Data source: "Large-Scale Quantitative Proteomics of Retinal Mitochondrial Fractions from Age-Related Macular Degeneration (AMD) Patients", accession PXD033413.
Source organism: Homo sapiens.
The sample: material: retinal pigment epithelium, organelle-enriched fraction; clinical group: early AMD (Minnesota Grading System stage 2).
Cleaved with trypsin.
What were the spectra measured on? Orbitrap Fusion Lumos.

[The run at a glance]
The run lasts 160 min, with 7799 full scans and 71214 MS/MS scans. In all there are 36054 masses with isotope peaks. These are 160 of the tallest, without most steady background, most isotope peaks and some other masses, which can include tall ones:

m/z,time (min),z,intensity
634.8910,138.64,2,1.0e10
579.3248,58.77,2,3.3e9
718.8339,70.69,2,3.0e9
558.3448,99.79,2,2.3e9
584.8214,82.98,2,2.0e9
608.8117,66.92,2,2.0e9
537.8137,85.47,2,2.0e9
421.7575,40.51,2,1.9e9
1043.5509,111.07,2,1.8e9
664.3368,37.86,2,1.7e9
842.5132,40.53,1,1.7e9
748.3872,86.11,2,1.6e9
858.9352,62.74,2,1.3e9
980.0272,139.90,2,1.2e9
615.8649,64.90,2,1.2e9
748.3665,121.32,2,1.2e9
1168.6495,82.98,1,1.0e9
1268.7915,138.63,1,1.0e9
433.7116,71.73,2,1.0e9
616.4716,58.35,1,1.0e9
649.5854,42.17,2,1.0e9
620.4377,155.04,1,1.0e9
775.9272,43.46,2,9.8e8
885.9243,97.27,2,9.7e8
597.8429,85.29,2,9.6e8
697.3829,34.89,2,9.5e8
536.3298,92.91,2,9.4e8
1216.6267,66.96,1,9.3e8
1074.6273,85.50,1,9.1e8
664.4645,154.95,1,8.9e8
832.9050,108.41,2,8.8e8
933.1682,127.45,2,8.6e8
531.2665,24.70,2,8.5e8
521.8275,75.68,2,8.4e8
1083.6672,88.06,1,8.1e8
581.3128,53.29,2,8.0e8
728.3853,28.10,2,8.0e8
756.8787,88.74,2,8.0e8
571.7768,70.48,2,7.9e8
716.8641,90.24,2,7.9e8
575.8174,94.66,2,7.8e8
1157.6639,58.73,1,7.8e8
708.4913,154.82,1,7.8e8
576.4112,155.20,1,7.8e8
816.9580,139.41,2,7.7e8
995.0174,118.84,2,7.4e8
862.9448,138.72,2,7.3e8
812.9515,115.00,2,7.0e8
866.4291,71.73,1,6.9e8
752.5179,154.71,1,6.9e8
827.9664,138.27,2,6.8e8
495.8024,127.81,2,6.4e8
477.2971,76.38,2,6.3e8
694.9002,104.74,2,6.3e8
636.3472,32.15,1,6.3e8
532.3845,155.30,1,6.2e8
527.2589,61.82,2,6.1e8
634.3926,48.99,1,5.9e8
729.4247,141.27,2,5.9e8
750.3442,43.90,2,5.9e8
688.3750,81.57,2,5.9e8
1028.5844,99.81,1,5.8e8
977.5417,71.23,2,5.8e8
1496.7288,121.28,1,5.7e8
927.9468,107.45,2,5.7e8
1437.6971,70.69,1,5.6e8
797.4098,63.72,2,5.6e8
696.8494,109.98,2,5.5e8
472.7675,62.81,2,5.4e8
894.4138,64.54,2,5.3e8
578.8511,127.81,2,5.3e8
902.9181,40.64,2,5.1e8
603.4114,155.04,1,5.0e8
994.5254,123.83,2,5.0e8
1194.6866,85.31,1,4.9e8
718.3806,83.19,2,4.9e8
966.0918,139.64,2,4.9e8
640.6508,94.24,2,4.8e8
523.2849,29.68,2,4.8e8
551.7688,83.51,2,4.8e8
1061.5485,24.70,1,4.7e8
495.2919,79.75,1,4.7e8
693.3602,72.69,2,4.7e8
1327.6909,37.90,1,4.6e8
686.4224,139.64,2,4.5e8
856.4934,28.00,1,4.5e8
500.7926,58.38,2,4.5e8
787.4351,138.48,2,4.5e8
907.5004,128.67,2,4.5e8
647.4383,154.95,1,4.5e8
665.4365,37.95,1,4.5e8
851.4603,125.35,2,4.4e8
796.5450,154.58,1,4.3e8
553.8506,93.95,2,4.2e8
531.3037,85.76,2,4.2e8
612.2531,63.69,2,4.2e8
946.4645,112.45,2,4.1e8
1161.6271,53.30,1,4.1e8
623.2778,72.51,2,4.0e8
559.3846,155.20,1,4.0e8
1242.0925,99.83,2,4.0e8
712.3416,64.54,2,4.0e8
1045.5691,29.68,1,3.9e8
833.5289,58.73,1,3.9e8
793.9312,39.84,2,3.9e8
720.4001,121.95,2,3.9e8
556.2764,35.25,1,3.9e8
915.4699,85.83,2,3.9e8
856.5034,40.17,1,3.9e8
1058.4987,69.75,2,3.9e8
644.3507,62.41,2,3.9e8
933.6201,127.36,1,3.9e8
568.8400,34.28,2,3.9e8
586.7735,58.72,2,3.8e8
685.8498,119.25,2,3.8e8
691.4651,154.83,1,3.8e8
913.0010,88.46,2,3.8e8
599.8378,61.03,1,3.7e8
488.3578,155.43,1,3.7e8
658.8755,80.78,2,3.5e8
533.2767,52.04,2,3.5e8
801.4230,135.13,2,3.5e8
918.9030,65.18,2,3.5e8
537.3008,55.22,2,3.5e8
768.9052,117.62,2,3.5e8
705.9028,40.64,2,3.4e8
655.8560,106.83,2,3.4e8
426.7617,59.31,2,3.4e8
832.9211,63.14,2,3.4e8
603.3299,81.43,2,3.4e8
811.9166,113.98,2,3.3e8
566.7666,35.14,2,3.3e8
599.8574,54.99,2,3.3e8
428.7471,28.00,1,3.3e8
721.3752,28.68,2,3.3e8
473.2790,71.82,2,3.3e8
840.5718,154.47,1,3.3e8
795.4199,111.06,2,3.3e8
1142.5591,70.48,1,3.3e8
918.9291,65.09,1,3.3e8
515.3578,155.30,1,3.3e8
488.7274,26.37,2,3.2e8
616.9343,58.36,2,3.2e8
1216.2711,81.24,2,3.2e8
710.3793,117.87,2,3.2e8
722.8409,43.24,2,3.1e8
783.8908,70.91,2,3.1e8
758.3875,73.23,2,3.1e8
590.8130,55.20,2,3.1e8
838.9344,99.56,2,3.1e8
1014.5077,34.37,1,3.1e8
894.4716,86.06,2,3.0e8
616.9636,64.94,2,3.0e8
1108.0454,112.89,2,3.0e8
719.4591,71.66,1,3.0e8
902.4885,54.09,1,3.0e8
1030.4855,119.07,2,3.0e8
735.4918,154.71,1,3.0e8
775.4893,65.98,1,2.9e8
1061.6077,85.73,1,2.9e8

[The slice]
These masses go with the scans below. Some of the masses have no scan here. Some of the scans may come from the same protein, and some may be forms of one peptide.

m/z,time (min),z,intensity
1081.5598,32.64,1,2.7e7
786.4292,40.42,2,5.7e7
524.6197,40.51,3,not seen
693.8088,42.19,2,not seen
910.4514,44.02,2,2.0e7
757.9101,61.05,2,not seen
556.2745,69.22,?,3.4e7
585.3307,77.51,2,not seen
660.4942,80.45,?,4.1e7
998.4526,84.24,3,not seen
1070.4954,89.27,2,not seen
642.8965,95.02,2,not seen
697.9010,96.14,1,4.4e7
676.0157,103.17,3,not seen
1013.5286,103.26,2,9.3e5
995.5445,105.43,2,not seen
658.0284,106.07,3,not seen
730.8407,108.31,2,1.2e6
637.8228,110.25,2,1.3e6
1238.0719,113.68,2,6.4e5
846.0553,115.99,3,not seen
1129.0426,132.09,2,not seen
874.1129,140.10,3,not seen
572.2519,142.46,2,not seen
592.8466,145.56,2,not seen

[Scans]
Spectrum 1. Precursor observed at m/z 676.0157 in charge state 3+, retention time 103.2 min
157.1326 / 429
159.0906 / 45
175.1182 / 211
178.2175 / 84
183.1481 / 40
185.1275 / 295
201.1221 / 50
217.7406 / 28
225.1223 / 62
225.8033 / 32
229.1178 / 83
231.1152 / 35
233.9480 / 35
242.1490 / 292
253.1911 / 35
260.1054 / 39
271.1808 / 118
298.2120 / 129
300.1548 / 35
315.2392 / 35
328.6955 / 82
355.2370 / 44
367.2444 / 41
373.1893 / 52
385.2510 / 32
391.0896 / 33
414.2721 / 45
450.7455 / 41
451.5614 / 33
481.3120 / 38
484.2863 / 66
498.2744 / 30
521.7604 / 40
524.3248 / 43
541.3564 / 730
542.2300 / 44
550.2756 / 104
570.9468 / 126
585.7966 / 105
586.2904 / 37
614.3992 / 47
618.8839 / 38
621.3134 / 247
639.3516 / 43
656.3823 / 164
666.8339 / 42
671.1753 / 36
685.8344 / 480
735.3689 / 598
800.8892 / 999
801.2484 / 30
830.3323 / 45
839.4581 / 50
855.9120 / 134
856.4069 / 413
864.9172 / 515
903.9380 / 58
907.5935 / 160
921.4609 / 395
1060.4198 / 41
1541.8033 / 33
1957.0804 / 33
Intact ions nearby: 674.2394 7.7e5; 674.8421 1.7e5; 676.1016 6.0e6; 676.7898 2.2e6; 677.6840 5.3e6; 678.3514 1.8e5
Putative IDs: {"ALLQMVEAAGAAEDDPLRR": "very high"}
Identified fragments:
157.1326 / 429 (a2)
159.0906 / 45 (unassigned)
175.1182 / 211 (y1)
178.2175 / 84 (unassigned)
183.1481 / 40 (unassigned)
185.1275 / 295 (b2)
201.1221 / 50 (internal VE-CO)
217.7406 / 28 (unassigned)
225.1223 / 62 (unassigned)
225.8033 / 32 (unassigned)
229.1178 / 83 (internal VE)
231.1152 / 35 (internal MV)
233.9480 / 35 (unassigned)
242.1490 / 292 (internal LQ)
253.1911 / 35 (unassigned)
260.1054 / 39 (internal QM)
271.1808 / 118 (y4^2)
298.2120 / 129 (b3)
300.1548 / 35 (internal VEA)
315.2392 / 35 (unassigned)
328.6955 / 82 (y5^2)
355.2370 / 44 (unassigned)
367.2444 / 41 (internal PLR)
373.1893 / 52 (internal LQM)
385.2510 / 32 (unassigned)
391.0896 / 33 (unassigned)
414.2721 / 45 (unassigned)
450.7455 / 41 (unassigned)
451.5614 / 33 (unassigned)
481.3120 / 38 (unassigned)
484.2863 / 66 (unassigned)
498.2744 / 30 (unassigned)
521.7604 / 40 (y9^2)
524.3248 / 43 (y4-NH3)
541.3564 / 730 (y4)
542.2300 / 44 (unassigned)
550.2756 / 104 (y10^2)
570.9468 / 126 (unassigned)
585.7966 / 105 (y11^2)
586.2904 / 37 (unassigned)
614.3992 / 47 (unassigned)
618.8839 / 38 (unassigned)
621.3134 / 247 (y12^2)
639.3516 / 43 (b6-NH3)
656.3823 / 164 (b6)
666.8339 / 42 (unassigned)
671.1753 / 36 (unassigned)
685.8344 / 480 (y13^2)
735.3689 / 598 (y14^2)
800.8892 / 999 (y15^2)
801.2484 / 30 (unassigned)
830.3323 / 45 (unassigned)
839.4581 / 50 (unassigned)
855.9120 / 134 (y16-H2O^2)
856.4069 / 413 (y16-NH3^2)
864.9172 / 515 (y16^2)
903.9380 / 58 (unassigned)
907.5935 / 160 (unassigned)
921.4609 / 395 (y17^2)
1060.4198 / 41 (unassigned)
1541.8033 / 33 (unassigned)
1957.0804 / 33 (unassigned)

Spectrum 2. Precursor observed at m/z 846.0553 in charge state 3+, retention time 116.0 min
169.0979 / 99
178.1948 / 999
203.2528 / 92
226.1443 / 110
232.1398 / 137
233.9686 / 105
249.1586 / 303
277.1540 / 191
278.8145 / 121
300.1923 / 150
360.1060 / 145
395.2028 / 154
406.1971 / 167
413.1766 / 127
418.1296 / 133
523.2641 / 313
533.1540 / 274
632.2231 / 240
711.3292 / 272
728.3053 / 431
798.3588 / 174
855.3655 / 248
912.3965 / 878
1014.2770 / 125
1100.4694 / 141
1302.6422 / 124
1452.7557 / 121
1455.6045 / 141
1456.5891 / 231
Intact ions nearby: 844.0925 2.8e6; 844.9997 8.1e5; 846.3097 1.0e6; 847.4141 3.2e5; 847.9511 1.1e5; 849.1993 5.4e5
Putative IDs: none found

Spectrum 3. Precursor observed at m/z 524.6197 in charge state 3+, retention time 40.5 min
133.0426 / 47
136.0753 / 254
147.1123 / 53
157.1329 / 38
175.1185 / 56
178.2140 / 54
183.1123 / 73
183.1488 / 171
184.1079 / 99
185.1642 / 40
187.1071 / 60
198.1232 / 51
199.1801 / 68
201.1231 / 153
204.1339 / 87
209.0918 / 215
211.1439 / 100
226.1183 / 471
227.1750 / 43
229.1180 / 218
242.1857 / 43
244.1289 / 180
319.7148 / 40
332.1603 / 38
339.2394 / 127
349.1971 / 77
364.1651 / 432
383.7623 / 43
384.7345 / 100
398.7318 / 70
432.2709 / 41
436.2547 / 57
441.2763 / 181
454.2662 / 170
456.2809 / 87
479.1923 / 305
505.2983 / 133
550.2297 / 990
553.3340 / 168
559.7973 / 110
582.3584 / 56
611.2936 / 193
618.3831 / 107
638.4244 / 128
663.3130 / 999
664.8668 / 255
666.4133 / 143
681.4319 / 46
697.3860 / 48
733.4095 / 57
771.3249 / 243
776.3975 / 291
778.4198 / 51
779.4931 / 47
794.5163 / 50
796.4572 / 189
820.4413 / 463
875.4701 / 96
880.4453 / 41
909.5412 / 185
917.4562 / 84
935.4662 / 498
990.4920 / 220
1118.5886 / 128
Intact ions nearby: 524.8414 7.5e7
Putative IDs: {"DKPLKDVIIADC[Carbamidomethyl]GK": "very high"}
Identified fragments:
133.0426 / 47 (imm. C(cam))
136.0753 / 254 (unassigned)
147.1123 / 53 (y1)
157.1329 / 38 (unassigned)
175.1185 / 56 (unassigned)
178.2140 / 54 (unassigned)
183.1123 / 73 (unassigned)
183.1488 / 171 (internal PL-CO)
184.1079 / 99 (unassigned)
185.1642 / 40 (unassigned)
187.1071 / 60 (y2-NH3)
198.1232 / 51 (unassigned)
199.1801 / 68 (internal II-CO)
201.1231 / 153 (unassigned)
204.1339 / 87 (y2)
209.0918 / 215 (unassigned)
211.1439 / 100 (internal PL)
226.1183 / 471 (b2-H2O)
227.1750 / 43 (internal II)
229.1180 / 218 (unassigned)
242.1857 / 43 (internal LK)
244.1289 / 180 (b2)
319.7148 / 40 (unassigned)
332.1603 / 38 (y6^2)
339.2394 / 127 (internal KPL)
349.1971 / 77 (b6^2)
364.1651 / 432 (y3)
383.7623 / 43 (unassigned)
384.7345 / 100 (unassigned)
398.7318 / 70 (b7^2)
432.2709 / 41 (unassigned)
436.2547 / 57 (b4-H2O)
441.2763 / 181 (unassigned)
454.2662 / 170 (b4)
456.2809 / 87 (internal LKDV)
479.1923 / 305 (y4)
505.2983 / 133 (unassigned)
550.2297 / 990 (y5)
553.3340 / 168 (internal PLKDV)
559.7973 / 110 (y10^2)
582.3584 / 56 (b5)
611.2936 / 193 (unassigned)
618.3831 / 107 (unassigned)
638.4244 / 128 (unassigned)
663.3130 / 999 (y6)
664.8668 / 255 (y12^2)
666.4133 / 143 (unassigned)
681.4319 / 46 (unassigned)
697.3860 / 48 (b6)
733.4095 / 57 (unassigned)
771.3249 / 243 (unassigned)
776.3975 / 291 (y7)
778.4198 / 51 (unassigned)
779.4931 / 47 (unassigned)
794.5163 / 50 (unassigned)
796.4572 / 189 (b7)
820.4413 / 463 (unassigned)
875.4701 / 96 (y8)
880.4453 / 41 (unassigned)
909.5412 / 185 (b8)
917.4562 / 84 (unassigned)
935.4662 / 498 (unassigned)
990.4920 / 220 (y9)
1118.5886 / 128 (y10)

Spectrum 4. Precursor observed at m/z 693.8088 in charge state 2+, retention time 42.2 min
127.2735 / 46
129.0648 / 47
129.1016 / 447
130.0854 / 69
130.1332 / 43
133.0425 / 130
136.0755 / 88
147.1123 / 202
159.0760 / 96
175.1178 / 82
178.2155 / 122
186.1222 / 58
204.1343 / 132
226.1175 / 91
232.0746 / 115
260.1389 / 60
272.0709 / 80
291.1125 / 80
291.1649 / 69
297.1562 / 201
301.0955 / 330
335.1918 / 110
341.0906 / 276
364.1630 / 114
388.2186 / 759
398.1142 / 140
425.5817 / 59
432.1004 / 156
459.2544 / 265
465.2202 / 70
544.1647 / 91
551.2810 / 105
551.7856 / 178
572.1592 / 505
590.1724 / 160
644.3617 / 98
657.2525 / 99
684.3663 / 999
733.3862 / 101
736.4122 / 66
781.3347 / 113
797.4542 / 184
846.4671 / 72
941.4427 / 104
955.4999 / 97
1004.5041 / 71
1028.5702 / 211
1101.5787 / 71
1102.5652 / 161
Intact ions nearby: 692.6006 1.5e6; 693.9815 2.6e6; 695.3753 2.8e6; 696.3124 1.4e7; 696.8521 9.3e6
Putative IDs: {"[Gln->pyro-Glu]-QC[Carbamidomethyl]C[Carbamidomethyl]GTLPQAPSGK": "very high"}
Identified fragments:
127.2735 / 46 (unassigned)
129.0648 / 47 (unassigned)
129.1016 / 447 (y1-H2O)
130.0854 / 69 (y1-NH3)
130.1332 / 43 (unassigned)
133.0425 / 130 (imm. C(cam))
136.0755 / 88 (unassigned)
147.1123 / 202 (y1)
159.0760 / 96 (internal GT)
175.1178 / 82 (unassigned)
178.2155 / 122 (unassigned)
186.1222 / 58 (y2-H2O)
204.1343 / 132 (y2)
226.1175 / 91 (internal PQ)
232.0746 / 115 (unassigned)
260.1389 / 60 (unassigned)
272.0709 / 80 (b2)
291.1125 / 80 (unassigned)
291.1649 / 69 (y3)
297.1562 / 201 (internal PQA)
301.0955 / 330 (unassigned)
335.1918 / 110 (unassigned)
341.0906 / 276 (unassigned)
364.1630 / 114 (unassigned)
388.2186 / 759 (y4)
398.1142 / 140 (unassigned)
425.5817 / 59 (unassigned)
432.1004 / 156 (b3)
459.2544 / 265 (y5)
465.2202 / 70 (unassigned)
544.1647 / 91 (unassigned)
551.2810 / 105 (unassigned)
551.7856 / 178 (unassigned)
572.1592 / 505 (b5-H2O)
590.1724 / 160 (b5)
644.3617 / 98 (unassigned)
657.2525 / 99 (unassigned)
684.3663 / 999 (y7)
733.3862 / 101 (unassigned)
736.4122 / 66 (unassigned)
781.3347 / 113 (unassigned)
797.4542 / 184 (y8)
846.4671 / 72 (unassigned)
941.4427 / 104 (unassigned)
955.4999 / 97 (unassigned)
1004.5041 / 71 (unassigned)
1028.5702 / 211 (unassigned)
1101.5787 / 71 (unassigned)
1102.5652 / 161 (unassigned)

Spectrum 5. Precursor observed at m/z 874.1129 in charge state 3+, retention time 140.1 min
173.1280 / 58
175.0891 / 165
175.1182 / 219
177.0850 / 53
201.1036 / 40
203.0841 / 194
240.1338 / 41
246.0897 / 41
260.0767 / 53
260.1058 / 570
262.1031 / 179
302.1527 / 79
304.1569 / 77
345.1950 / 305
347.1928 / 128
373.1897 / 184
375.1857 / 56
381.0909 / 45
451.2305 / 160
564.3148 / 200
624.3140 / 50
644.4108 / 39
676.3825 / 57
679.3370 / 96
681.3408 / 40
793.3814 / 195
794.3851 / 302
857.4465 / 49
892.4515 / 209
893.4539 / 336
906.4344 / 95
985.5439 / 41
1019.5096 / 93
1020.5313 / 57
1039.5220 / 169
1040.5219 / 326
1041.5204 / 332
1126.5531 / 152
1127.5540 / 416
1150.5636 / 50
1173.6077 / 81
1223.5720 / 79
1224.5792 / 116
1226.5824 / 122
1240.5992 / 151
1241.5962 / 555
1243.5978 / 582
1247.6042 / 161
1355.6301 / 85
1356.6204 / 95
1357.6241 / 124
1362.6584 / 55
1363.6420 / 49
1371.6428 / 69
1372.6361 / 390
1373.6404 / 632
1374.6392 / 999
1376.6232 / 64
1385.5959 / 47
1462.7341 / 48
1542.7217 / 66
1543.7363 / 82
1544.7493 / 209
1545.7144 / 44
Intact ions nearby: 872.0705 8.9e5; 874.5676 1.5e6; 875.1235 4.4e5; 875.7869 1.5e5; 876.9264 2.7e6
Putative IDs: {"SLPPVHIVAC[Carbamidomethyl]ALDPMLDDSVMLAR": "high"}
Identified fragments:
173.1280 / 58 (a2)
175.0891 / 165 (unassigned)
175.1182 / 219 (y1)
177.0850 / 53 (unassigned)
201.1036 / 40 (unassigned)
203.0841 / 194 (unassigned)
240.1338 / 41 (unassigned)
246.0897 / 41 (unassigned)
260.0767 / 53 (unassigned)
260.1058 / 570 (unassigned)
262.1031 / 179 (unassigned)
302.1527 / 79 (unassigned)
304.1569 / 77 (unassigned)
345.1950 / 305 (unassigned)
347.1928 / 128 (unassigned)
373.1897 / 184 (unassigned)
375.1857 / 56 (unassigned)
381.0909 / 45 (unassigned)
451.2305 / 160 (unassigned)
564.3148 / 200 (b11-H2O^2)
624.3140 / 50 (y11^2)
644.4108 / 39 (unassigned)
676.3825 / 57 (y6)
679.3370 / 96 (unassigned)
681.3408 / 40 (unassigned)
793.3814 / 195 (unassigned)
794.3851 / 302 (unassigned)
857.4465 / 49 (unassigned)
892.4515 / 209 (unassigned)
893.4539 / 336 (unassigned)
906.4344 / 95 (y8)
985.5439 / 41 (unassigned)
1019.5096 / 93 (y9)
1020.5313 / 57 (unassigned)
1039.5220 / 169 (unassigned)
1040.5219 / 326 (unassigned)
1041.5204 / 332 (unassigned)
1126.5531 / 152 (unassigned)
1127.5540 / 416 (unassigned)
1150.5636 / 50 (y10)
1173.6077 / 81 (unassigned)
1223.5720 / 79 (unassigned)
1224.5792 / 116 (unassigned)
1226.5824 / 122 (unassigned)
1240.5992 / 151 (unassigned)
1241.5962 / 555 (unassigned)
1243.5978 / 582 (unassigned)
1247.6042 / 161 (y11)
1355.6301 / 85 (unassigned)
1356.6204 / 95 (unassigned)
1357.6241 / 124 (unassigned)
1362.6584 / 55 (y12)
1363.6420 / 49 (unassigned)
1371.6428 / 69 (unassigned)
1372.6361 / 390 (unassigned)
1373.6404 / 632 (unassigned)
1374.6392 / 999 (unassigned)
1376.6232 / 64 (unassigned)
1385.5959 / 47 (unassigned)
1462.7341 / 48 (unassigned)
1542.7217 / 66 (unassigned)
1543.7363 / 82 (unassigned)
1544.7493 / 209 (unassigned)
1545.7144 / 44 (unassigned)

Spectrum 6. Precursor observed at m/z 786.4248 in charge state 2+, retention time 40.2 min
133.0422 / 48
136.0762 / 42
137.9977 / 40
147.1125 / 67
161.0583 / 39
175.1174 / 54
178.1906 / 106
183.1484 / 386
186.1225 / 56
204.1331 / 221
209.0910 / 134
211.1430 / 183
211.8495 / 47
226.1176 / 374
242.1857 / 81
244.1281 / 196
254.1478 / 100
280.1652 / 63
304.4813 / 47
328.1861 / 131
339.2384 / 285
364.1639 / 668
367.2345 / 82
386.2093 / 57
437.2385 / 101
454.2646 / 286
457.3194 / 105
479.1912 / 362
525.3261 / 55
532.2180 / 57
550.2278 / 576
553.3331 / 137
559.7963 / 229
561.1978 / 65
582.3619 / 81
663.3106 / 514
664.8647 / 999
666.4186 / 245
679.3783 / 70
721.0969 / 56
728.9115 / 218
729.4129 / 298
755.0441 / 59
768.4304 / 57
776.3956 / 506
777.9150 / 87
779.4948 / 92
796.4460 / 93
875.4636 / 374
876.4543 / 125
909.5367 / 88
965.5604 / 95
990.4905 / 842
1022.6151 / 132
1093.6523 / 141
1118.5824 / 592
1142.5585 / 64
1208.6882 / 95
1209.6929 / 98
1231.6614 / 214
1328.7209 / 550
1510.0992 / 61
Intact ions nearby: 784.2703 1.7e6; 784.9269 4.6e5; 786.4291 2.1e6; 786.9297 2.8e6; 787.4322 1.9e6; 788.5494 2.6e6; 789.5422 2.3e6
Same neutral mass as scan 3, at another charge and at about the same time. Recurring here: scan 3's y5, y6, y7, y8, y9, y10, y10^2 and y12^2.
Putative IDs: {"DKPLKDVIIADC[Carbamidomethyl]GK": "very high"}
Identified fragments:
133.0422 / 48 (imm. C(cam))
136.0762 / 42 (unassigned)
137.9977 / 40 (unassigned)
147.1125 / 67 (y1)
161.0583 / 39 (unassigned)
175.1174 / 54 (unassigned)
178.1906 / 106 (unassigned)
183.1484 / 386 (internal PL-CO)
186.1225 / 56 (y2-H2O)
204.1331 / 221 (y2)
209.0910 / 134 (unassigned)
211.1430 / 183 (internal PL)
211.8495 / 47 (unassigned)
226.1176 / 374 (b2-H2O)
242.1857 / 81 (internal LK)
244.1281 / 196 (b2)
254.1478 / 100 (unassigned)
280.1652 / 63 (unassigned)
304.4813 / 47 (unassigned)
328.1861 / 131 (internal DVI)
339.2384 / 285 (internal KPL)
364.1639 / 668 (y3)
367.2345 / 82 (unassigned)
386.2093 / 57 (unassigned)
437.2385 / 101 (b4-NH3)
454.2646 / 286 (b4)
457.3194 / 105 (unassigned)
479.1912 / 362 (y4)
525.3261 / 55 (unassigned)
532.2180 / 57 (y5-H2O)
550.2278 / 576 (y5)
553.3331 / 137 (internal PLKDV)
559.7963 / 229 (y10^2)
561.1978 / 65 (unassigned)
582.3619 / 81 (b5)
663.3106 / 514 (y6)
664.8647 / 999 (y12^2)
666.4186 / 245 (internal PLKDVI)
679.3783 / 70 (b6-H2O)
721.0969 / 56 (unassigned)
728.9115 / 218 (y13^2)
729.4129 / 298 (y13^2 M+1)
755.0441 / 59 (unassigned)
768.4304 / 57 (unassigned)
776.3956 / 506 (y7)
777.9150 / 87 (precursor-NH3^2)
779.4948 / 92 (unassigned)
796.4460 / 93 (unassigned)
875.4636 / 374 (y8)
876.4543 / 125 (unassigned)
909.5367 / 88 (b8)
965.5604 / 95 (unassigned)
990.4905 / 842 (y9)
1022.6151 / 132 (b9)
1093.6523 / 141 (b10)
1118.5824 / 592 (y10)
1142.5585 / 64 (unassigned)
1208.6882 / 95 (b11)
1209.6929 / 98 (b11 M+1)
1231.6614 / 214 (y11)
1328.7209 / 550 (y12)
1510.0992 / 61 (unassigned)

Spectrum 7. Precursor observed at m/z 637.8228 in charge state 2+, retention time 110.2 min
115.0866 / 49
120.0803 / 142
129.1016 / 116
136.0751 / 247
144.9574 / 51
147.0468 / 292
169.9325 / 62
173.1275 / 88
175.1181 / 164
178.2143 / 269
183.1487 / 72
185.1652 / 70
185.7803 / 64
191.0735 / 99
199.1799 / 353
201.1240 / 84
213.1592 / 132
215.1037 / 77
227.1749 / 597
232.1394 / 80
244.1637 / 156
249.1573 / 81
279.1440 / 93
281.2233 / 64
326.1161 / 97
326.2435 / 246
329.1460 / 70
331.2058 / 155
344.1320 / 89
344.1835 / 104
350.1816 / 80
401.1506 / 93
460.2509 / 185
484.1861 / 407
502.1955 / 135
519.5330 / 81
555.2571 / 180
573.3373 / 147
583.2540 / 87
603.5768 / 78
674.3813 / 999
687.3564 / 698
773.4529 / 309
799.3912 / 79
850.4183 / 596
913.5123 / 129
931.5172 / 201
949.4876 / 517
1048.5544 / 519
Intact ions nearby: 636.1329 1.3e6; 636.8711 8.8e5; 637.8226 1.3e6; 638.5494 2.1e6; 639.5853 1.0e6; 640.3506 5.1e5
Putative IDs: {"C[Pyro-carbamidomethyl]SLGTVTLEVGR": "moderate"}
Identified fragments:
115.0866 / 49 (unassigned)
120.0803 / 142 (unassigned)
129.1016 / 116 (unassigned)
136.0751 / 247 (unassigned)
144.9574 / 51 (unassigned)
147.0468 / 292 (unassigned)
169.9325 / 62 (unassigned)
173.1275 / 88 (unassigned)
175.1181 / 164 (y1)
178.2143 / 269 (unassigned)
183.1487 / 72 (unassigned)
185.1652 / 70 (unassigned)
185.7803 / 64 (unassigned)
191.0735 / 99 (unassigned)
199.1799 / 353 (unassigned)
201.1240 / 84 (unassigned)
213.1592 / 132 (unassigned)
215.1037 / 77 (unassigned)
227.1749 / 597 (unassigned)
232.1394 / 80 (y2)
244.1637 / 156 (unassigned)
249.1573 / 81 (unassigned)
279.1440 / 93 (unassigned)
281.2233 / 64 (unassigned)
326.1161 / 97 (b3-H2O)
326.2435 / 246 (unassigned)
329.1460 / 70 (unassigned)
331.2058 / 155 (y3)
344.1320 / 89 (b3)
344.1835 / 104 (internal TLE)
350.1816 / 80 (unassigned)
401.1506 / 93 (b4)
460.2509 / 185 (y4)
484.1861 / 407 (b5-H2O)
502.1955 / 135 (b5)
519.5330 / 81 (unassigned)
555.2571 / 180 (unassigned)
573.3373 / 147 (y5)
583.2540 / 87 (b6-H2O)
603.5768 / 78 (unassigned)
674.3813 / 999 (y6)
687.3564 / 698 (unassigned)
773.4529 / 309 (y7)
799.3912 / 79 (unassigned)
850.4183 / 596 (unassigned)
913.5123 / 129 (y9-H2O)
931.5172 / 201 (y9)
949.4876 / 517 (unassigned)
1048.5544 / 519 (unassigned)

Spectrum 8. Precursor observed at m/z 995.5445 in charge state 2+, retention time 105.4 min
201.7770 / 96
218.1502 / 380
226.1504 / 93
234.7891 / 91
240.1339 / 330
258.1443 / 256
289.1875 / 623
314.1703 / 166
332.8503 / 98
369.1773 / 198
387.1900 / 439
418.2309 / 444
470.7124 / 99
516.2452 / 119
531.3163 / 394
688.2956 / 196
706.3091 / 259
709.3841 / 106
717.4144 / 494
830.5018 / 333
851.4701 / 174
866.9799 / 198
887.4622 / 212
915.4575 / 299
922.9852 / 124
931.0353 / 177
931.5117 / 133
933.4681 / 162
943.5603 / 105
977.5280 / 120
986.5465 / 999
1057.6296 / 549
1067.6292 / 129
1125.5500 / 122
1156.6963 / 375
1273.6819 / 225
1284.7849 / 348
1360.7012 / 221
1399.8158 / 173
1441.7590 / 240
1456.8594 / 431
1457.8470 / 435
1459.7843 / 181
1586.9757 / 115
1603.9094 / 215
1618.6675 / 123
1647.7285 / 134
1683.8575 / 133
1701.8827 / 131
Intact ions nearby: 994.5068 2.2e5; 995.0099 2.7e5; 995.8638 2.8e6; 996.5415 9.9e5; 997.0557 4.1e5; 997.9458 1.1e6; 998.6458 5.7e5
Putative IDs: {"EKEFGDKVNLLSVLEAAK": "very high"}
Identified fragments:
201.7770 / 96 (unassigned)
218.1502 / 380 (y2)
226.1504 / 93 (unassigned)
234.7891 / 91 (unassigned)
240.1339 / 330 (b2-H2O)
258.1443 / 256 (b2)
289.1875 / 623 (y3)
314.1703 / 166 (internal LEA)
332.8503 / 98 (unassigned)
369.1773 / 198 (b3-H2O)
387.1900 / 439 (b3)
418.2309 / 444 (y4)
470.7124 / 99 (unassigned)
516.2452 / 119 (b4-H2O)
531.3163 / 394 (y5)
688.2956 / 196 (b6-H2O)
706.3091 / 259 (b6)
709.3841 / 106 (unassigned)
717.4144 / 494 (y7)
830.5018 / 333 (y8)
851.4701 / 174 (b15^2)
866.9799 / 198 (y16^2)
887.4622 / 212 (unassigned)
915.4575 / 299 (b8-H2O)
922.9852 / 124 (unassigned)
931.0353 / 177 (y17^2)
931.5117 / 133 (unassigned)
933.4681 / 162 (b8)
943.5603 / 105 (unassigned)
977.5280 / 120 (unassigned)
986.5465 / 999 (precursor-H2O^2)
1057.6296 / 549 (y10)
1067.6292 / 129 (unassigned)
1125.5500 / 122 (unassigned)
1156.6963 / 375 (y11)
1273.6819 / 225 (b11)
1284.7849 / 348 (y12)
1360.7012 / 221 (b12)
1399.8158 / 173 (y13)
1441.7590 / 240 (b13-H2O)
1456.8594 / 431 (y14)
1457.8470 / 435 (unassigned)
1459.7843 / 181 (b13)
1586.9757 / 115 (unassigned)
1603.9094 / 215 (y15)
1618.6675 / 123 (unassigned)
1647.7285 / 134 (unassigned)
1683.8575 / 133 (unassigned)
1701.8827 / 131 (unassigned)

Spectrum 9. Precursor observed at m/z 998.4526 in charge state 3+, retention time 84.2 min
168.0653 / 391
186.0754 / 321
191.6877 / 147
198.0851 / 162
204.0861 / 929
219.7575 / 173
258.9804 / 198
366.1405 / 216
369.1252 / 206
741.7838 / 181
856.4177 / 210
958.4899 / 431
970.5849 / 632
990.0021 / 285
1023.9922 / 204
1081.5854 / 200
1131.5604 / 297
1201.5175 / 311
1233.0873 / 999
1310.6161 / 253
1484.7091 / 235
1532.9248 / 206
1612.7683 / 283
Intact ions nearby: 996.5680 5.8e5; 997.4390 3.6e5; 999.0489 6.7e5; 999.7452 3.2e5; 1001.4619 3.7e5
Putative IDs: not identified

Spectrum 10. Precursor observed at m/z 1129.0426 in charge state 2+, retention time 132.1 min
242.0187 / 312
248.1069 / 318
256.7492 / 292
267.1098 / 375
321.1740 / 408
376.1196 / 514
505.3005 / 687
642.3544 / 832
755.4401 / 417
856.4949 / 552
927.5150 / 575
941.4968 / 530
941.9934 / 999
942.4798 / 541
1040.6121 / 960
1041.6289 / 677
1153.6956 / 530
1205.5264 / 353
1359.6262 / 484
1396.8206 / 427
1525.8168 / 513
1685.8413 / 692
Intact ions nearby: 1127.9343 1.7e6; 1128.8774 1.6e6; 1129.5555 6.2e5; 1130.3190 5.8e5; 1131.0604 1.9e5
Putative IDs: {"MEDPVC[Carbamidomethyl]ENEILATLHAISSK": "very high"}
Identified fragments:
242.0187 / 312 (unassigned)
248.1069 / 318 (unassigned)
256.7492 / 292 (unassigned)
267.1098 / 375 (unassigned)
321.1740 / 408 (y3)
376.1196 / 514 (b3)
505.3005 / 687 (y5)
642.3544 / 832 (y6)
755.4401 / 417 (y7)
856.4949 / 552 (y8)
927.5150 / 575 (y9)
941.4968 / 530 (y17^2)
941.9934 / 999 (y17^2 M+1)
942.4798 / 541 (unassigned)
1040.6121 / 960 (y10)
1041.6289 / 677 (unassigned)
1153.6956 / 530 (y11)
1205.5264 / 353 (unassigned)
1359.6262 / 484 (unassigned)
1396.8206 / 427 (unassigned)
1525.8168 / 513 (y14)
1685.8413 / 692 (y15)

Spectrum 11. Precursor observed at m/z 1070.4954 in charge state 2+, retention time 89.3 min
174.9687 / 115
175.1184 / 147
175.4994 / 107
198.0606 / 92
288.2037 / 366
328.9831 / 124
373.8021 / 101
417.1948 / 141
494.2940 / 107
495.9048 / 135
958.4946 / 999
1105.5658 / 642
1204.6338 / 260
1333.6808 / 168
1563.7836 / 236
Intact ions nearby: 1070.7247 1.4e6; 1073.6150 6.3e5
Putative IDs: {"SDTLC[Carbamidomethyl]TEEVFPTAGAGTDLR": "high"}
Identified fragments:
174.9687 / 115 (unassigned)
175.1184 / 147 (y1)
175.4994 / 107 (unassigned)
198.0606 / 92 (unassigned)
288.2037 / 366 (y2)
328.9831 / 124 (unassigned)
373.8021 / 101 (unassigned)
417.1948 / 141 (b4)
494.2940 / 107 (unassigned)
495.9048 / 135 (unassigned)
958.4946 / 999 (y10)
1105.5658 / 642 (y11)
1204.6338 / 260 (y12)
1333.6808 / 168 (y13)
1563.7836 / 236 (y15)

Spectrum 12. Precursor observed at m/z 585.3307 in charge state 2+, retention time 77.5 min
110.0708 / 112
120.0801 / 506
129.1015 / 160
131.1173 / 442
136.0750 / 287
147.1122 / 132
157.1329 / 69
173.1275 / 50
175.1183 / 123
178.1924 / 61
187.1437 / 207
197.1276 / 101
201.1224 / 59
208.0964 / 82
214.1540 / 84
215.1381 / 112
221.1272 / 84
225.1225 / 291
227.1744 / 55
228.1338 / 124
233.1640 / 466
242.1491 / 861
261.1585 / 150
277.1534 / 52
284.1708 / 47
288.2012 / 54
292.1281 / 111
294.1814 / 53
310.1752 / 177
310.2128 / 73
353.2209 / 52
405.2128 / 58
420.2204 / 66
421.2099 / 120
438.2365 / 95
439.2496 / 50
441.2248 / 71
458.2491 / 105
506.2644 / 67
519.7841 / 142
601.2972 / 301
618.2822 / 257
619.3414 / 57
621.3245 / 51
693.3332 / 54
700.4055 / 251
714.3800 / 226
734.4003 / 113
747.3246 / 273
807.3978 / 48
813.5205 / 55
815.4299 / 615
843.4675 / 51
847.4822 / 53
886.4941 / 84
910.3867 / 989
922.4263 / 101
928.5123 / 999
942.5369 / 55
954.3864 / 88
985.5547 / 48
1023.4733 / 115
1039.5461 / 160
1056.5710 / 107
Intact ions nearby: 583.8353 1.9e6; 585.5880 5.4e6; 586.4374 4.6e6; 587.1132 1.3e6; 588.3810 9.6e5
Putative IDs: {"LQLTLYQYK": "very high"}
Identified fragments:
110.0708 / 112 (unassigned)
120.0801 / 506 (unassigned)
129.1015 / 160 (y1-H2O)
131.1173 / 442 (unassigned)
136.0750 / 287 (imm. Y)
147.1122 / 132 (y1)
157.1329 / 69 (unassigned)
173.1275 / 50 (unassigned)
175.1183 / 123 (unassigned)
178.1924 / 61 (unassigned)
187.1437 / 207 (internal LT-CO)
197.1276 / 101 (internal LT-H2O)
201.1224 / 59 (unassigned)
208.0964 / 82 (unassigned)
214.1540 / 84 (a2)
215.1381 / 112 (internal LT)
221.1272 / 84 (unassigned)
225.1225 / 291 (b2-NH3)
227.1744 / 55 (unassigned)
228.1338 / 124 (unassigned)
233.1640 / 466 (unassigned)
242.1491 / 861 (b2)
261.1585 / 150 (unassigned)
277.1534 / 52 (internal LY)
284.1708 / 47 (unassigned)
288.2012 / 54 (unassigned)
292.1281 / 111 (internal YQ)
294.1814 / 53 (unassigned)
310.1752 / 177 (y2)
310.2128 / 73 (unassigned)
353.2209 / 52 (unassigned)
405.2128 / 58 (internal LYQ)
420.2204 / 66 (y3-H2O)
421.2099 / 120 (y3-NH3)
438.2365 / 95 (y3)
439.2496 / 50 (b4-NH3)
441.2248 / 71 (unassigned)
458.2491 / 105 (unassigned)
506.2644 / 67 (unassigned)
519.7841 / 142 (y8-H2O^2)
601.2972 / 301 (y4)
618.2822 / 257 (unassigned)
619.3414 / 57 (unassigned)
621.3245 / 51 (unassigned)
693.3332 / 54 (unassigned)
700.4055 / 251 (unassigned)
714.3800 / 226 (y5)
734.4003 / 113 (unassigned)
747.3246 / 273 (unassigned)
807.3978 / 48 (unassigned)
813.5205 / 55 (unassigned)
815.4299 / 615 (y6)
843.4675 / 51 (b7-NH3)
847.4822 / 53 (unassigned)
886.4941 / 84 (unassigned)
910.3867 / 989 (unassigned)
922.4263 / 101 (unassigned)
928.5123 / 999 (y7)
942.5369 / 55 (unassigned)
954.3864 / 88 (unassigned)
985.5547 / 48 (unassigned)
1023.4733 / 115 (unassigned)
1039.5461 / 160 (y8-NH3)
1056.5710 / 107 (y8)

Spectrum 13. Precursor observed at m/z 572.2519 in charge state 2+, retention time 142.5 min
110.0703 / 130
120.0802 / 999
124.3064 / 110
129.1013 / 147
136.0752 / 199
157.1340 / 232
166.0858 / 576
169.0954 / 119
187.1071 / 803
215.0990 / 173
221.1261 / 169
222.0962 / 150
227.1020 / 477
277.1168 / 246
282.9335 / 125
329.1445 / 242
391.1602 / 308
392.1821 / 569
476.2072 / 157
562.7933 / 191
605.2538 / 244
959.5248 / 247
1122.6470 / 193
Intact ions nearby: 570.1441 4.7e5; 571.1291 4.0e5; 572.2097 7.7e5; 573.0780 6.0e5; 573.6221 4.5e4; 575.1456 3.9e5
Putative IDs: {"DVNFEFPEF": "very high"}
Identified fragments:
110.0703 / 130 (unassigned)
120.0802 / 999 (imm. F)
124.3064 / 110 (unassigned)
129.1013 / 147 (unassigned)
136.0752 / 199 (unassigned)
157.1340 / 232 (unassigned)
166.0858 / 576 (y1)
169.0954 / 119 (unassigned)
187.1071 / 803 (a2)
215.0990 / 173 (b2)
221.1261 / 169 (unassigned)
222.0962 / 150 (unassigned)
227.1020 / 477 (internal PE)
277.1168 / 246 (y2-H2O)
282.9335 / 125 (unassigned)
329.1445 / 242 (b3)
391.1602 / 308 (internal NFE)
392.1821 / 569 (y3)
476.2072 / 157 (b4)
562.7933 / 191 (unassigned)
605.2538 / 244 (b5)
959.5248 / 247 (unassigned)
1122.6470 / 193 (unassigned)

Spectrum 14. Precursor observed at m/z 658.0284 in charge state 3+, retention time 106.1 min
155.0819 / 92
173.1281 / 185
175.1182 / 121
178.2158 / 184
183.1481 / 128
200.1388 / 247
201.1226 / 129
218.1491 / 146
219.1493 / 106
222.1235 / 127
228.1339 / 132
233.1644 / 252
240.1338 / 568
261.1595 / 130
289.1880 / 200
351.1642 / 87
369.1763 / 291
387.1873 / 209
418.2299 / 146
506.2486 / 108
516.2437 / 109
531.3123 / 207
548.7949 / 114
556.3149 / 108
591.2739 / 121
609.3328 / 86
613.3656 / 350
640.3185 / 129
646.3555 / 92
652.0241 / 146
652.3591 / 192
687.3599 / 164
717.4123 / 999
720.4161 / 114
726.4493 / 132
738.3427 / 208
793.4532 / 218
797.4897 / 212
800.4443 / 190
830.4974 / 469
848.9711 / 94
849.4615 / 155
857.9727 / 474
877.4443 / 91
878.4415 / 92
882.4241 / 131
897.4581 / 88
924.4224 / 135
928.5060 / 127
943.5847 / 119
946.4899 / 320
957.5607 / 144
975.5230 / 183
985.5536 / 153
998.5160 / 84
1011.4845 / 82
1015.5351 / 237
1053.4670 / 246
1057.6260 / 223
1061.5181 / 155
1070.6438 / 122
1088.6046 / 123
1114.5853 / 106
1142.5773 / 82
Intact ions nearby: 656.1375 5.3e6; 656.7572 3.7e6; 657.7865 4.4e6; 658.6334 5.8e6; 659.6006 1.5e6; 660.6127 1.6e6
Against scan 8, the neutral mass is about 18.01 Da lighter. Shared peaks include scan 8's b3, y2, y3, y4, y5, y7, y8 and y10. Moved by the same mass, divided by the ion's charge: that scan's y16^2 to 857.9727.
Putative IDs: {"EKEFGD[Dehydrated]KVNLLSVLEAAK": "high"}
Identified fragments:
155.0819 / 92 (unassigned)
173.1281 / 185 (unassigned)
175.1182 / 121 (unassigned)
178.2158 / 184 (unassigned)
183.1481 / 128 (unassigned)
200.1388 / 247 (y2-H2O)
201.1226 / 129 (y2-NH3)
218.1491 / 146 (y2)
219.1493 / 106 (unassigned)
222.1235 / 127 (unassigned)
228.1339 / 132 (internal NL)
233.1644 / 252 (unassigned)
240.1338 / 568 (b2-H2O)
261.1595 / 130 (unassigned)
289.1880 / 200 (y3)
351.1642 / 87 (unassigned)
369.1763 / 291 (b3-H2O)
387.1873 / 209 (b3)
418.2299 / 146 (y4)
506.2486 / 108 (b9-H2O^2)
516.2437 / 109 (b4-H2O)
531.3123 / 207 (y5)
548.7949 / 114 (unassigned)
556.3149 / 108 (unassigned)
591.2739 / 121 (b5)
609.3328 / 86 (unassigned)
613.3656 / 350 (y6-NH3)
640.3185 / 129 (unassigned)
646.3555 / 92 (unassigned)
652.0241 / 146 (precursor-H2O^3)
652.3591 / 192 (precursor-NH3^3)
687.3599 / 164 (unassigned)
717.4123 / 999 (y7)
720.4161 / 114 (unassigned)
726.4493 / 132 (unassigned)
738.3427 / 208 (unassigned)
793.4532 / 218 (y15^2)
797.4897 / 212 (unassigned)
800.4443 / 190 (unassigned)
830.4974 / 469 (y8)
848.9711 / 94 (y16-H2O^2)
849.4615 / 155 (y16-NH3^2)
857.9727 / 474 (y16^2)
877.4443 / 91 (unassigned)
878.4415 / 92 (unassigned)
882.4241 / 131 (unassigned)
897.4581 / 88 (b8-H2O)
924.4224 / 135 (unassigned)
928.5060 / 127 (unassigned)
943.5847 / 119 (y9)
946.4899 / 320 (unassigned)
957.5607 / 144 (unassigned)
975.5230 / 183 (unassigned)
985.5536 / 153 (unassigned)
998.5160 / 84 (unassigned)
1011.4845 / 82 (b9-H2O)
1015.5351 / 237 (unassigned)
1053.4670 / 246 (unassigned)
1057.6260 / 223 (y10)
1061.5181 / 155 (unassigned)
1070.6438 / 122 (unassigned)
1088.6046 / 123 (unassigned)
1114.5853 / 106 (a10)
1142.5773 / 82 (b10)

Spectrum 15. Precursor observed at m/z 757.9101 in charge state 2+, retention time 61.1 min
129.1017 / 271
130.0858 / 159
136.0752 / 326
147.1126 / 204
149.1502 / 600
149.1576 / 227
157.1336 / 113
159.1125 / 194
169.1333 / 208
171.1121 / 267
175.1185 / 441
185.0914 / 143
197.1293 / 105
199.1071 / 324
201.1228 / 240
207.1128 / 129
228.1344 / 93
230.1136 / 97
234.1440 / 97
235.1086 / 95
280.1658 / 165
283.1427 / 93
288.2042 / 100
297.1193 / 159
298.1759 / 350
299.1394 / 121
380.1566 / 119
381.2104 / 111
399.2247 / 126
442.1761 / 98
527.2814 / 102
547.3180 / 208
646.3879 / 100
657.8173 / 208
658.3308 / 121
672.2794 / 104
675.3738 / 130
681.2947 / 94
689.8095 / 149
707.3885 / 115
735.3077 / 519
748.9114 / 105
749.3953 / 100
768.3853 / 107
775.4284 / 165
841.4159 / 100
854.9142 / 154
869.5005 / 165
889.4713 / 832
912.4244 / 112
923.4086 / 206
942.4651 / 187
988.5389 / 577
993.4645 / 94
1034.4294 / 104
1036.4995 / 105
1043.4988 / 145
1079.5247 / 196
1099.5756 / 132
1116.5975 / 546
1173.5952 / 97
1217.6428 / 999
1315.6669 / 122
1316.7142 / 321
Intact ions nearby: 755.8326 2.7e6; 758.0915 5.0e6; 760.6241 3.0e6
Putative IDs: {"TPVTQVNEVTGTLR": "very high"}
Identified fragments:
129.1017 / 271 (unassigned)
130.0858 / 159 (unassigned)
136.0752 / 326 (unassigned)
147.1126 / 204 (unassigned)
149.1502 / 600 (unassigned)
149.1576 / 227 (unassigned)
157.1336 / 113 (unassigned)
159.1125 / 194 (unassigned)
169.1333 / 208 (internal PV-CO)
171.1121 / 267 (a2)
175.1185 / 441 (y1)
185.0914 / 143 (unassigned)
197.1293 / 105 (internal PV)
199.1071 / 324 (b2)
201.1228 / 240 (internal VT)
207.1128 / 129 (unassigned)
228.1344 / 93 (internal QV)
230.1136 / 97 (internal TQ)
234.1440 / 97 (unassigned)
235.1086 / 95 (unassigned)
280.1658 / 165 (b3-H2O)
283.1427 / 93 (unassigned)
288.2042 / 100 (y2)
297.1193 / 159 (unassigned)
298.1759 / 350 (b3)
299.1394 / 121 (unassigned)
380.1566 / 119 (unassigned)
381.2104 / 111 (b4-H2O)
399.2247 / 126 (b4)
442.1761 / 98 (unassigned)
527.2814 / 102 (b5)
547.3180 / 208 (y5)
646.3879 / 100 (y6)
657.8173 / 208 (unassigned)
658.3308 / 121 (unassigned)
672.2794 / 104 (unassigned)
675.3738 / 130 (unassigned)
681.2947 / 94 (unassigned)
689.8095 / 149 (unassigned)
707.3885 / 115 (y13^2)
735.3077 / 519 (unassigned)
748.9114 / 105 (precursor-H2O^2)
749.3953 / 100 (precursor-NH3^2)
768.3853 / 107 (unassigned)
775.4284 / 165 (y7)
841.4159 / 100 (unassigned)
854.9142 / 154 (unassigned)
869.5005 / 165 (unassigned)
889.4713 / 832 (y8)
912.4244 / 112 (unassigned)
923.4086 / 206 (unassigned)
942.4651 / 187 (unassigned)
988.5389 / 577 (y9)
993.4645 / 94 (unassigned)
1034.4294 / 104 (unassigned)
1036.4995 / 105 (unassigned)
1043.4988 / 145 (unassigned)
1079.5247 / 196 (unassigned)
1099.5756 / 132 (y10-NH3)
1116.5975 / 546 (y10)
1173.5952 / 97 (unassigned)
1217.6428 / 999 (y11)
1315.6669 / 122 (unassigned)
1316.7142 / 321 (y12)

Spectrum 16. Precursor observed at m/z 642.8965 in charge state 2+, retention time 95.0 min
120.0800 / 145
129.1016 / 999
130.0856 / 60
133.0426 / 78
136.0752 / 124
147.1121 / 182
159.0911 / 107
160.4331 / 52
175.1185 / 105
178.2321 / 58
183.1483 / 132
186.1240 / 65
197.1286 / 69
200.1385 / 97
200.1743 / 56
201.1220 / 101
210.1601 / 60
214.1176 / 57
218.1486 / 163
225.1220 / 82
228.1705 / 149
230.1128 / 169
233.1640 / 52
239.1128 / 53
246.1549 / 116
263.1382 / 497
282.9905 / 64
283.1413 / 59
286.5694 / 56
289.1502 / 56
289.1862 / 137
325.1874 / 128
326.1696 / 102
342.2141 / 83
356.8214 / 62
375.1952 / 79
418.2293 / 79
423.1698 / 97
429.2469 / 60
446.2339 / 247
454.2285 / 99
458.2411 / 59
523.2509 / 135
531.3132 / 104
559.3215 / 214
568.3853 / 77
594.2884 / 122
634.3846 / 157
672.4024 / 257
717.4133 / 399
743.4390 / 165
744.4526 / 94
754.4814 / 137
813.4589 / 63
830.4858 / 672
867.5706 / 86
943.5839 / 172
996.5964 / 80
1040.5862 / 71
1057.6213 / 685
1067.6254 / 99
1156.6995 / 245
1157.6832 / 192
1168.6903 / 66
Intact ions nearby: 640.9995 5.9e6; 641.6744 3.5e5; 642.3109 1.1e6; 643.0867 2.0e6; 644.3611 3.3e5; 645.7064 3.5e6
Compared with scan 8, the neutral mass is about 705.30 Da lighter. Recurring here: scan 8's y2, y3, y4, y5, y7, y8, y10 and y11. Shifted by that mass: that scan's b8 to 228.1705 (b2 here), b11 to 568.3853 (b5 here), b13 to 754.4814 (b7 here).
Putative IDs: {"KVNLLSVLEAAK": "very high"}
Identified fragments:
120.0800 / 145 (unassigned)
129.1016 / 999 (y1-H2O)
130.0856 / 60 (y1-NH3)
133.0426 / 78 (unassigned)
136.0752 / 124 (unassigned)
147.1121 / 182 (y1)
159.0911 / 107 (unassigned)
160.4331 / 52 (unassigned)
175.1185 / 105 (unassigned)
178.2321 / 58 (unassigned)
183.1483 / 132 (unassigned)
186.1240 / 65 (internal VN-CO)
197.1286 / 69 (unassigned)
200.1385 / 97 (y2-H2O)
200.1743 / 56 (a2)
201.1220 / 101 (y2-NH3)
210.1601 / 60 (b2-H2O)
214.1176 / 57 (internal VN)
218.1486 / 163 (y2)
225.1220 / 82 (unassigned)
228.1705 / 149 (b2)
230.1128 / 169 (unassigned)
233.1640 / 52 (unassigned)
239.1128 / 53 (unassigned)
246.1549 / 116 (unassigned)
263.1382 / 497 (unassigned)
282.9905 / 64 (unassigned)
283.1413 / 59 (unassigned)
286.5694 / 56 (unassigned)
289.1502 / 56 (unassigned)
289.1862 / 137 (y3)
325.1874 / 128 (b3-NH3)
326.1696 / 102 (unassigned)
342.2141 / 83 (b3)
356.8214 / 62 (unassigned)
375.1952 / 79 (unassigned)
418.2293 / 79 (y4)
423.1698 / 97 (unassigned)
429.2469 / 60 (unassigned)
446.2339 / 247 (unassigned)
454.2285 / 99 (unassigned)
458.2411 / 59 (unassigned)
523.2509 / 135 (unassigned)
531.3132 / 104 (y5)
559.3215 / 214 (unassigned)
568.3853 / 77 (b5)
594.2884 / 122 (unassigned)
634.3846 / 157 (precursor-NH3^2)
672.4024 / 257 (unassigned)
717.4133 / 399 (y7)
743.4390 / 165 (unassigned)
744.4526 / 94 (unassigned)
754.4814 / 137 (b7)
813.4589 / 63 (y8-NH3)
830.4858 / 672 (y8)
867.5706 / 86 (b8)
943.5839 / 172 (y9)
996.5964 / 80 (b9)
1040.5862 / 71 (y10-NH3)
1057.6213 / 685 (y10)
1067.6254 / 99 (unassigned)
1156.6995 / 245 (y11)
1157.6832 / 192 (unassigned)
1168.6903 / 66 (unassigned)

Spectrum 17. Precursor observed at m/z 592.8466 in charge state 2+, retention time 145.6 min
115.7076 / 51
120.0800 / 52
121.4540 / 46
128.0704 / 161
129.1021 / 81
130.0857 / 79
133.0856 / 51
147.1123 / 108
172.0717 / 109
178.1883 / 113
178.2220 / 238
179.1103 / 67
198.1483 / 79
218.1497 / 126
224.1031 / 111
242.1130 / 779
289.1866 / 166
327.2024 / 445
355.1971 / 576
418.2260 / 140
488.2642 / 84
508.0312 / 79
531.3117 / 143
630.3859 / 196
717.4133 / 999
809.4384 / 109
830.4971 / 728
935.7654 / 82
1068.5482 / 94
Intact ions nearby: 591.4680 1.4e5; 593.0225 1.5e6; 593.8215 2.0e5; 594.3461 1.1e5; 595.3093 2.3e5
Against scan 16, the neutral mass is about 100.10 Da lighter. Recurring here: that scan's y1, y2, y3, y4, y5, y7 and y8. Shifted by that mass: scan 16's b2 to 128.0704 (b1 here), b3 to 242.1130 (b2 here).
Putative IDs: {"[Formyl]-VNLLSVLEAAK": "high"}
Identified fragments:
115.7076 / 51 (unassigned)
120.0800 / 52 (unassigned)
121.4540 / 46 (unassigned)
128.0704 / 161 (b1)
129.1021 / 81 (y1-H2O)
130.0857 / 79 (y1-NH3)
133.0856 / 51 (unassigned)
147.1123 / 108 (y1)
172.0717 / 109 (unassigned)
178.1883 / 113 (unassigned)
178.2220 / 238 (unassigned)
179.1103 / 67 (unassigned)
198.1483 / 79 (unassigned)
218.1497 / 126 (y2)
224.1031 / 111 (b2-H2O)
242.1130 / 779 (b2)
289.1866 / 166 (y3)
327.2024 / 445 (a3)
355.1971 / 576 (b3)
418.2260 / 140 (y4)
488.2642 / 84 (unassigned)
508.0312 / 79 (unassigned)
531.3117 / 143 (y5)
630.3859 / 196 (y6)
717.4133 / 999 (y7)
809.4384 / 109 (unassigned)
830.4971 / 728 (y8)
935.7654 / 82 (unassigned)
1068.5482 / 94 (unassigned)

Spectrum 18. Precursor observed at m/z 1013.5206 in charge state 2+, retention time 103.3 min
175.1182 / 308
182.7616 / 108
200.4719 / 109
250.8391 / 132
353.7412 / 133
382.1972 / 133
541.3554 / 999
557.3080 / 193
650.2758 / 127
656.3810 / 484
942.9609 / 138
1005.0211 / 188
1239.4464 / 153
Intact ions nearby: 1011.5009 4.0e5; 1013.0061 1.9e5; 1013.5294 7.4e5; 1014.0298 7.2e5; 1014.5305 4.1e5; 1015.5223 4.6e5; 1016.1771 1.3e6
Same neutral mass as scan 1, at another charge and at about the same time. The peaks in common include that scan's b6, y1 and y4.
Putative IDs: {"ALLQMVEAAGAAEDDPLRR": "low"}
Identified fragments:
175.1182 / 308 (y1)
182.7616 / 108 (unassigned)
200.4719 / 109 (unassigned)
250.8391 / 132 (unassigned)
353.7412 / 133 (unassigned)
382.1972 / 133 (unassigned)
541.3554 / 999 (y4)
557.3080 / 193 (b5)
650.2758 / 127 (unassigned)
656.3810 / 484 (b6)
942.9609 / 138 (unassigned)
1005.0211 / 188 (precursor-NH3^2)
1239.4464 / 153 (unassigned)

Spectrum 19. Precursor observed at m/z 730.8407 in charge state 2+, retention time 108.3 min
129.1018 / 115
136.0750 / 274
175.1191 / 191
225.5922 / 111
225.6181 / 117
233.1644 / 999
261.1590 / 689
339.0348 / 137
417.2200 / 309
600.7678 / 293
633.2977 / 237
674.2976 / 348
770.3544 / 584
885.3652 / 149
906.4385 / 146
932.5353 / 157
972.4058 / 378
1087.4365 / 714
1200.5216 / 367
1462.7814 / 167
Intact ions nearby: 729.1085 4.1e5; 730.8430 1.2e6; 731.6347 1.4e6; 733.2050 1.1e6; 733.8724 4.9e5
Putative IDs: {"IFIDSDHTDNQR": "very high"}
Identified fragments:
129.1018 / 115 (unassigned)
136.0750 / 274 (unassigned)
175.1191 / 191 (y1)
225.5922 / 111 (unassigned)
225.6181 / 117 (unassigned)
233.1644 / 999 (a2)
261.1590 / 689 (b2)
339.0348 / 137 (unassigned)
417.2200 / 309 (y3)
600.7678 / 293 (y10^2)
633.2977 / 237 (y5)
674.2976 / 348 (y11^2)
770.3544 / 584 (y6)
885.3652 / 149 (y7)
906.4385 / 146 (unassigned)
932.5353 / 157 (unassigned)
972.4058 / 378 (y8)
1087.4365 / 714 (y9)
1200.5216 / 367 (y10)
1462.7814 / 167 (unassigned)

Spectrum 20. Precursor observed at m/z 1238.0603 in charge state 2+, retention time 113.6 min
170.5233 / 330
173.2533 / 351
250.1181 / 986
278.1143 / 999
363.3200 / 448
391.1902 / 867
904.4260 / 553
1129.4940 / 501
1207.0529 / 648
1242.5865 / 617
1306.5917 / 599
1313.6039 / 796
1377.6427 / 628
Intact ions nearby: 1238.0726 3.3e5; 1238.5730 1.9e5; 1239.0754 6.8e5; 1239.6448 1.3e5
Putative IDs: {"NYISQYSEIAIQMM[Oxidation]MHM[Oxidation]QPK": "very low", "NYISQYSEIAIQM[Oxidation]MMHM[Oxidation]QPK": "very low", "NYISQYSEIAIQMMM[Oxidation]HM[Oxidation]QPK": "very low", "NYISQYSEIAIQMM[Oxidation]M[Oxidation]HMQPK": "very low"}
Identified fragments (first sequence):
170.5233 / 330 (unassigned)
173.2533 / 351 (unassigned)
250.1181 / 986 (a2)
278.1143 / 999 (b2)
363.3200 / 448 (unassigned)
391.1902 / 867 (b3)
904.4260 / 553 (unassigned)
1129.4940 / 501 (y9-CH4SO)
1207.0529 / 648 (unassigned)
1242.5865 / 617 (y10-CH4SO)
1306.5917 / 599 (y10)
1313.6039 / 796 (unassigned)
1377.6427 / 628 (unassigned)

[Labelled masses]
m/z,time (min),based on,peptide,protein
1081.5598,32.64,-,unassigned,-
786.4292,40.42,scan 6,DKPLKDVIIADC[Carbamidomethyl]GK,PPIB
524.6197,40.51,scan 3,DKPLKDVIIADC[Carbamidomethyl]GK,PPIB
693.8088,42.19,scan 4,[Gln->pyro-Glu]-QC[Carbamidomethyl]C[Carbamidomethyl]GTLPQAPSGK,SLC30A1
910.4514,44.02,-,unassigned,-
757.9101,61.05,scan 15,TPVTQVNEVTGTLR,MRPL49
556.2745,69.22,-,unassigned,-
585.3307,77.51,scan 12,LQLTLYQYK,PTGES2
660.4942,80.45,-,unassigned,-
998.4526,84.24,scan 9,unassigned,-
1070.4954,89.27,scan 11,SDTLC[Carbamidomethyl]TEEVFPTAGAGTDLR,NDUFS1
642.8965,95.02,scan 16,KVNLLSVLEAAK,PRXL2A
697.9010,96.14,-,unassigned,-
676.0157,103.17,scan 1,ALLQMVEAAGAAEDDPLRR,SLC4A2
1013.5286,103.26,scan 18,ALLQMVEAAGAAEDDPLRR (uncertain),"SLC4A2, if the peptide is right"
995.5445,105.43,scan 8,EKEFGDKVNLLSVLEAAK,PRXL2A
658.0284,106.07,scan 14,EKEFGD[Dehydrated]KVNLLSVLEAAK,PRXL2A
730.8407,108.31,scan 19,IFIDSDHTDNQR,P4HB
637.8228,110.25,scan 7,C[Pyro-carbamidomethyl]SLGTVTLEVGR (uncertain),"MPDZ, if the peptide is right"
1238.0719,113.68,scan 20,NYISQYSEIAIQMM[Oxidation]MHM[Oxidation]QPK (only a guess),"PSAP, if the peptide is right"
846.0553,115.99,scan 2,unassigned,-
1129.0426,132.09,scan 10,MEDPVC[Carbamidomethyl]ENEILATLHAISSK,GLDC
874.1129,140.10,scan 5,SLPPVHIVAC[Carbamidomethyl]ALDPMLDDSVMLAR,LIPE
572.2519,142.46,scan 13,DVNFEFPEF,RPS7
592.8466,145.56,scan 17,[Formyl]-VNLLSVLEAAK,PRXL2A

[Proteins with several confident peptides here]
- Scans 8, 14, 16 and 17: 3 peptides of Peroxiredoxin-like 2A (PRXL2A, Q9BRX8). These scans cover residues 200-217 of its 229 residues.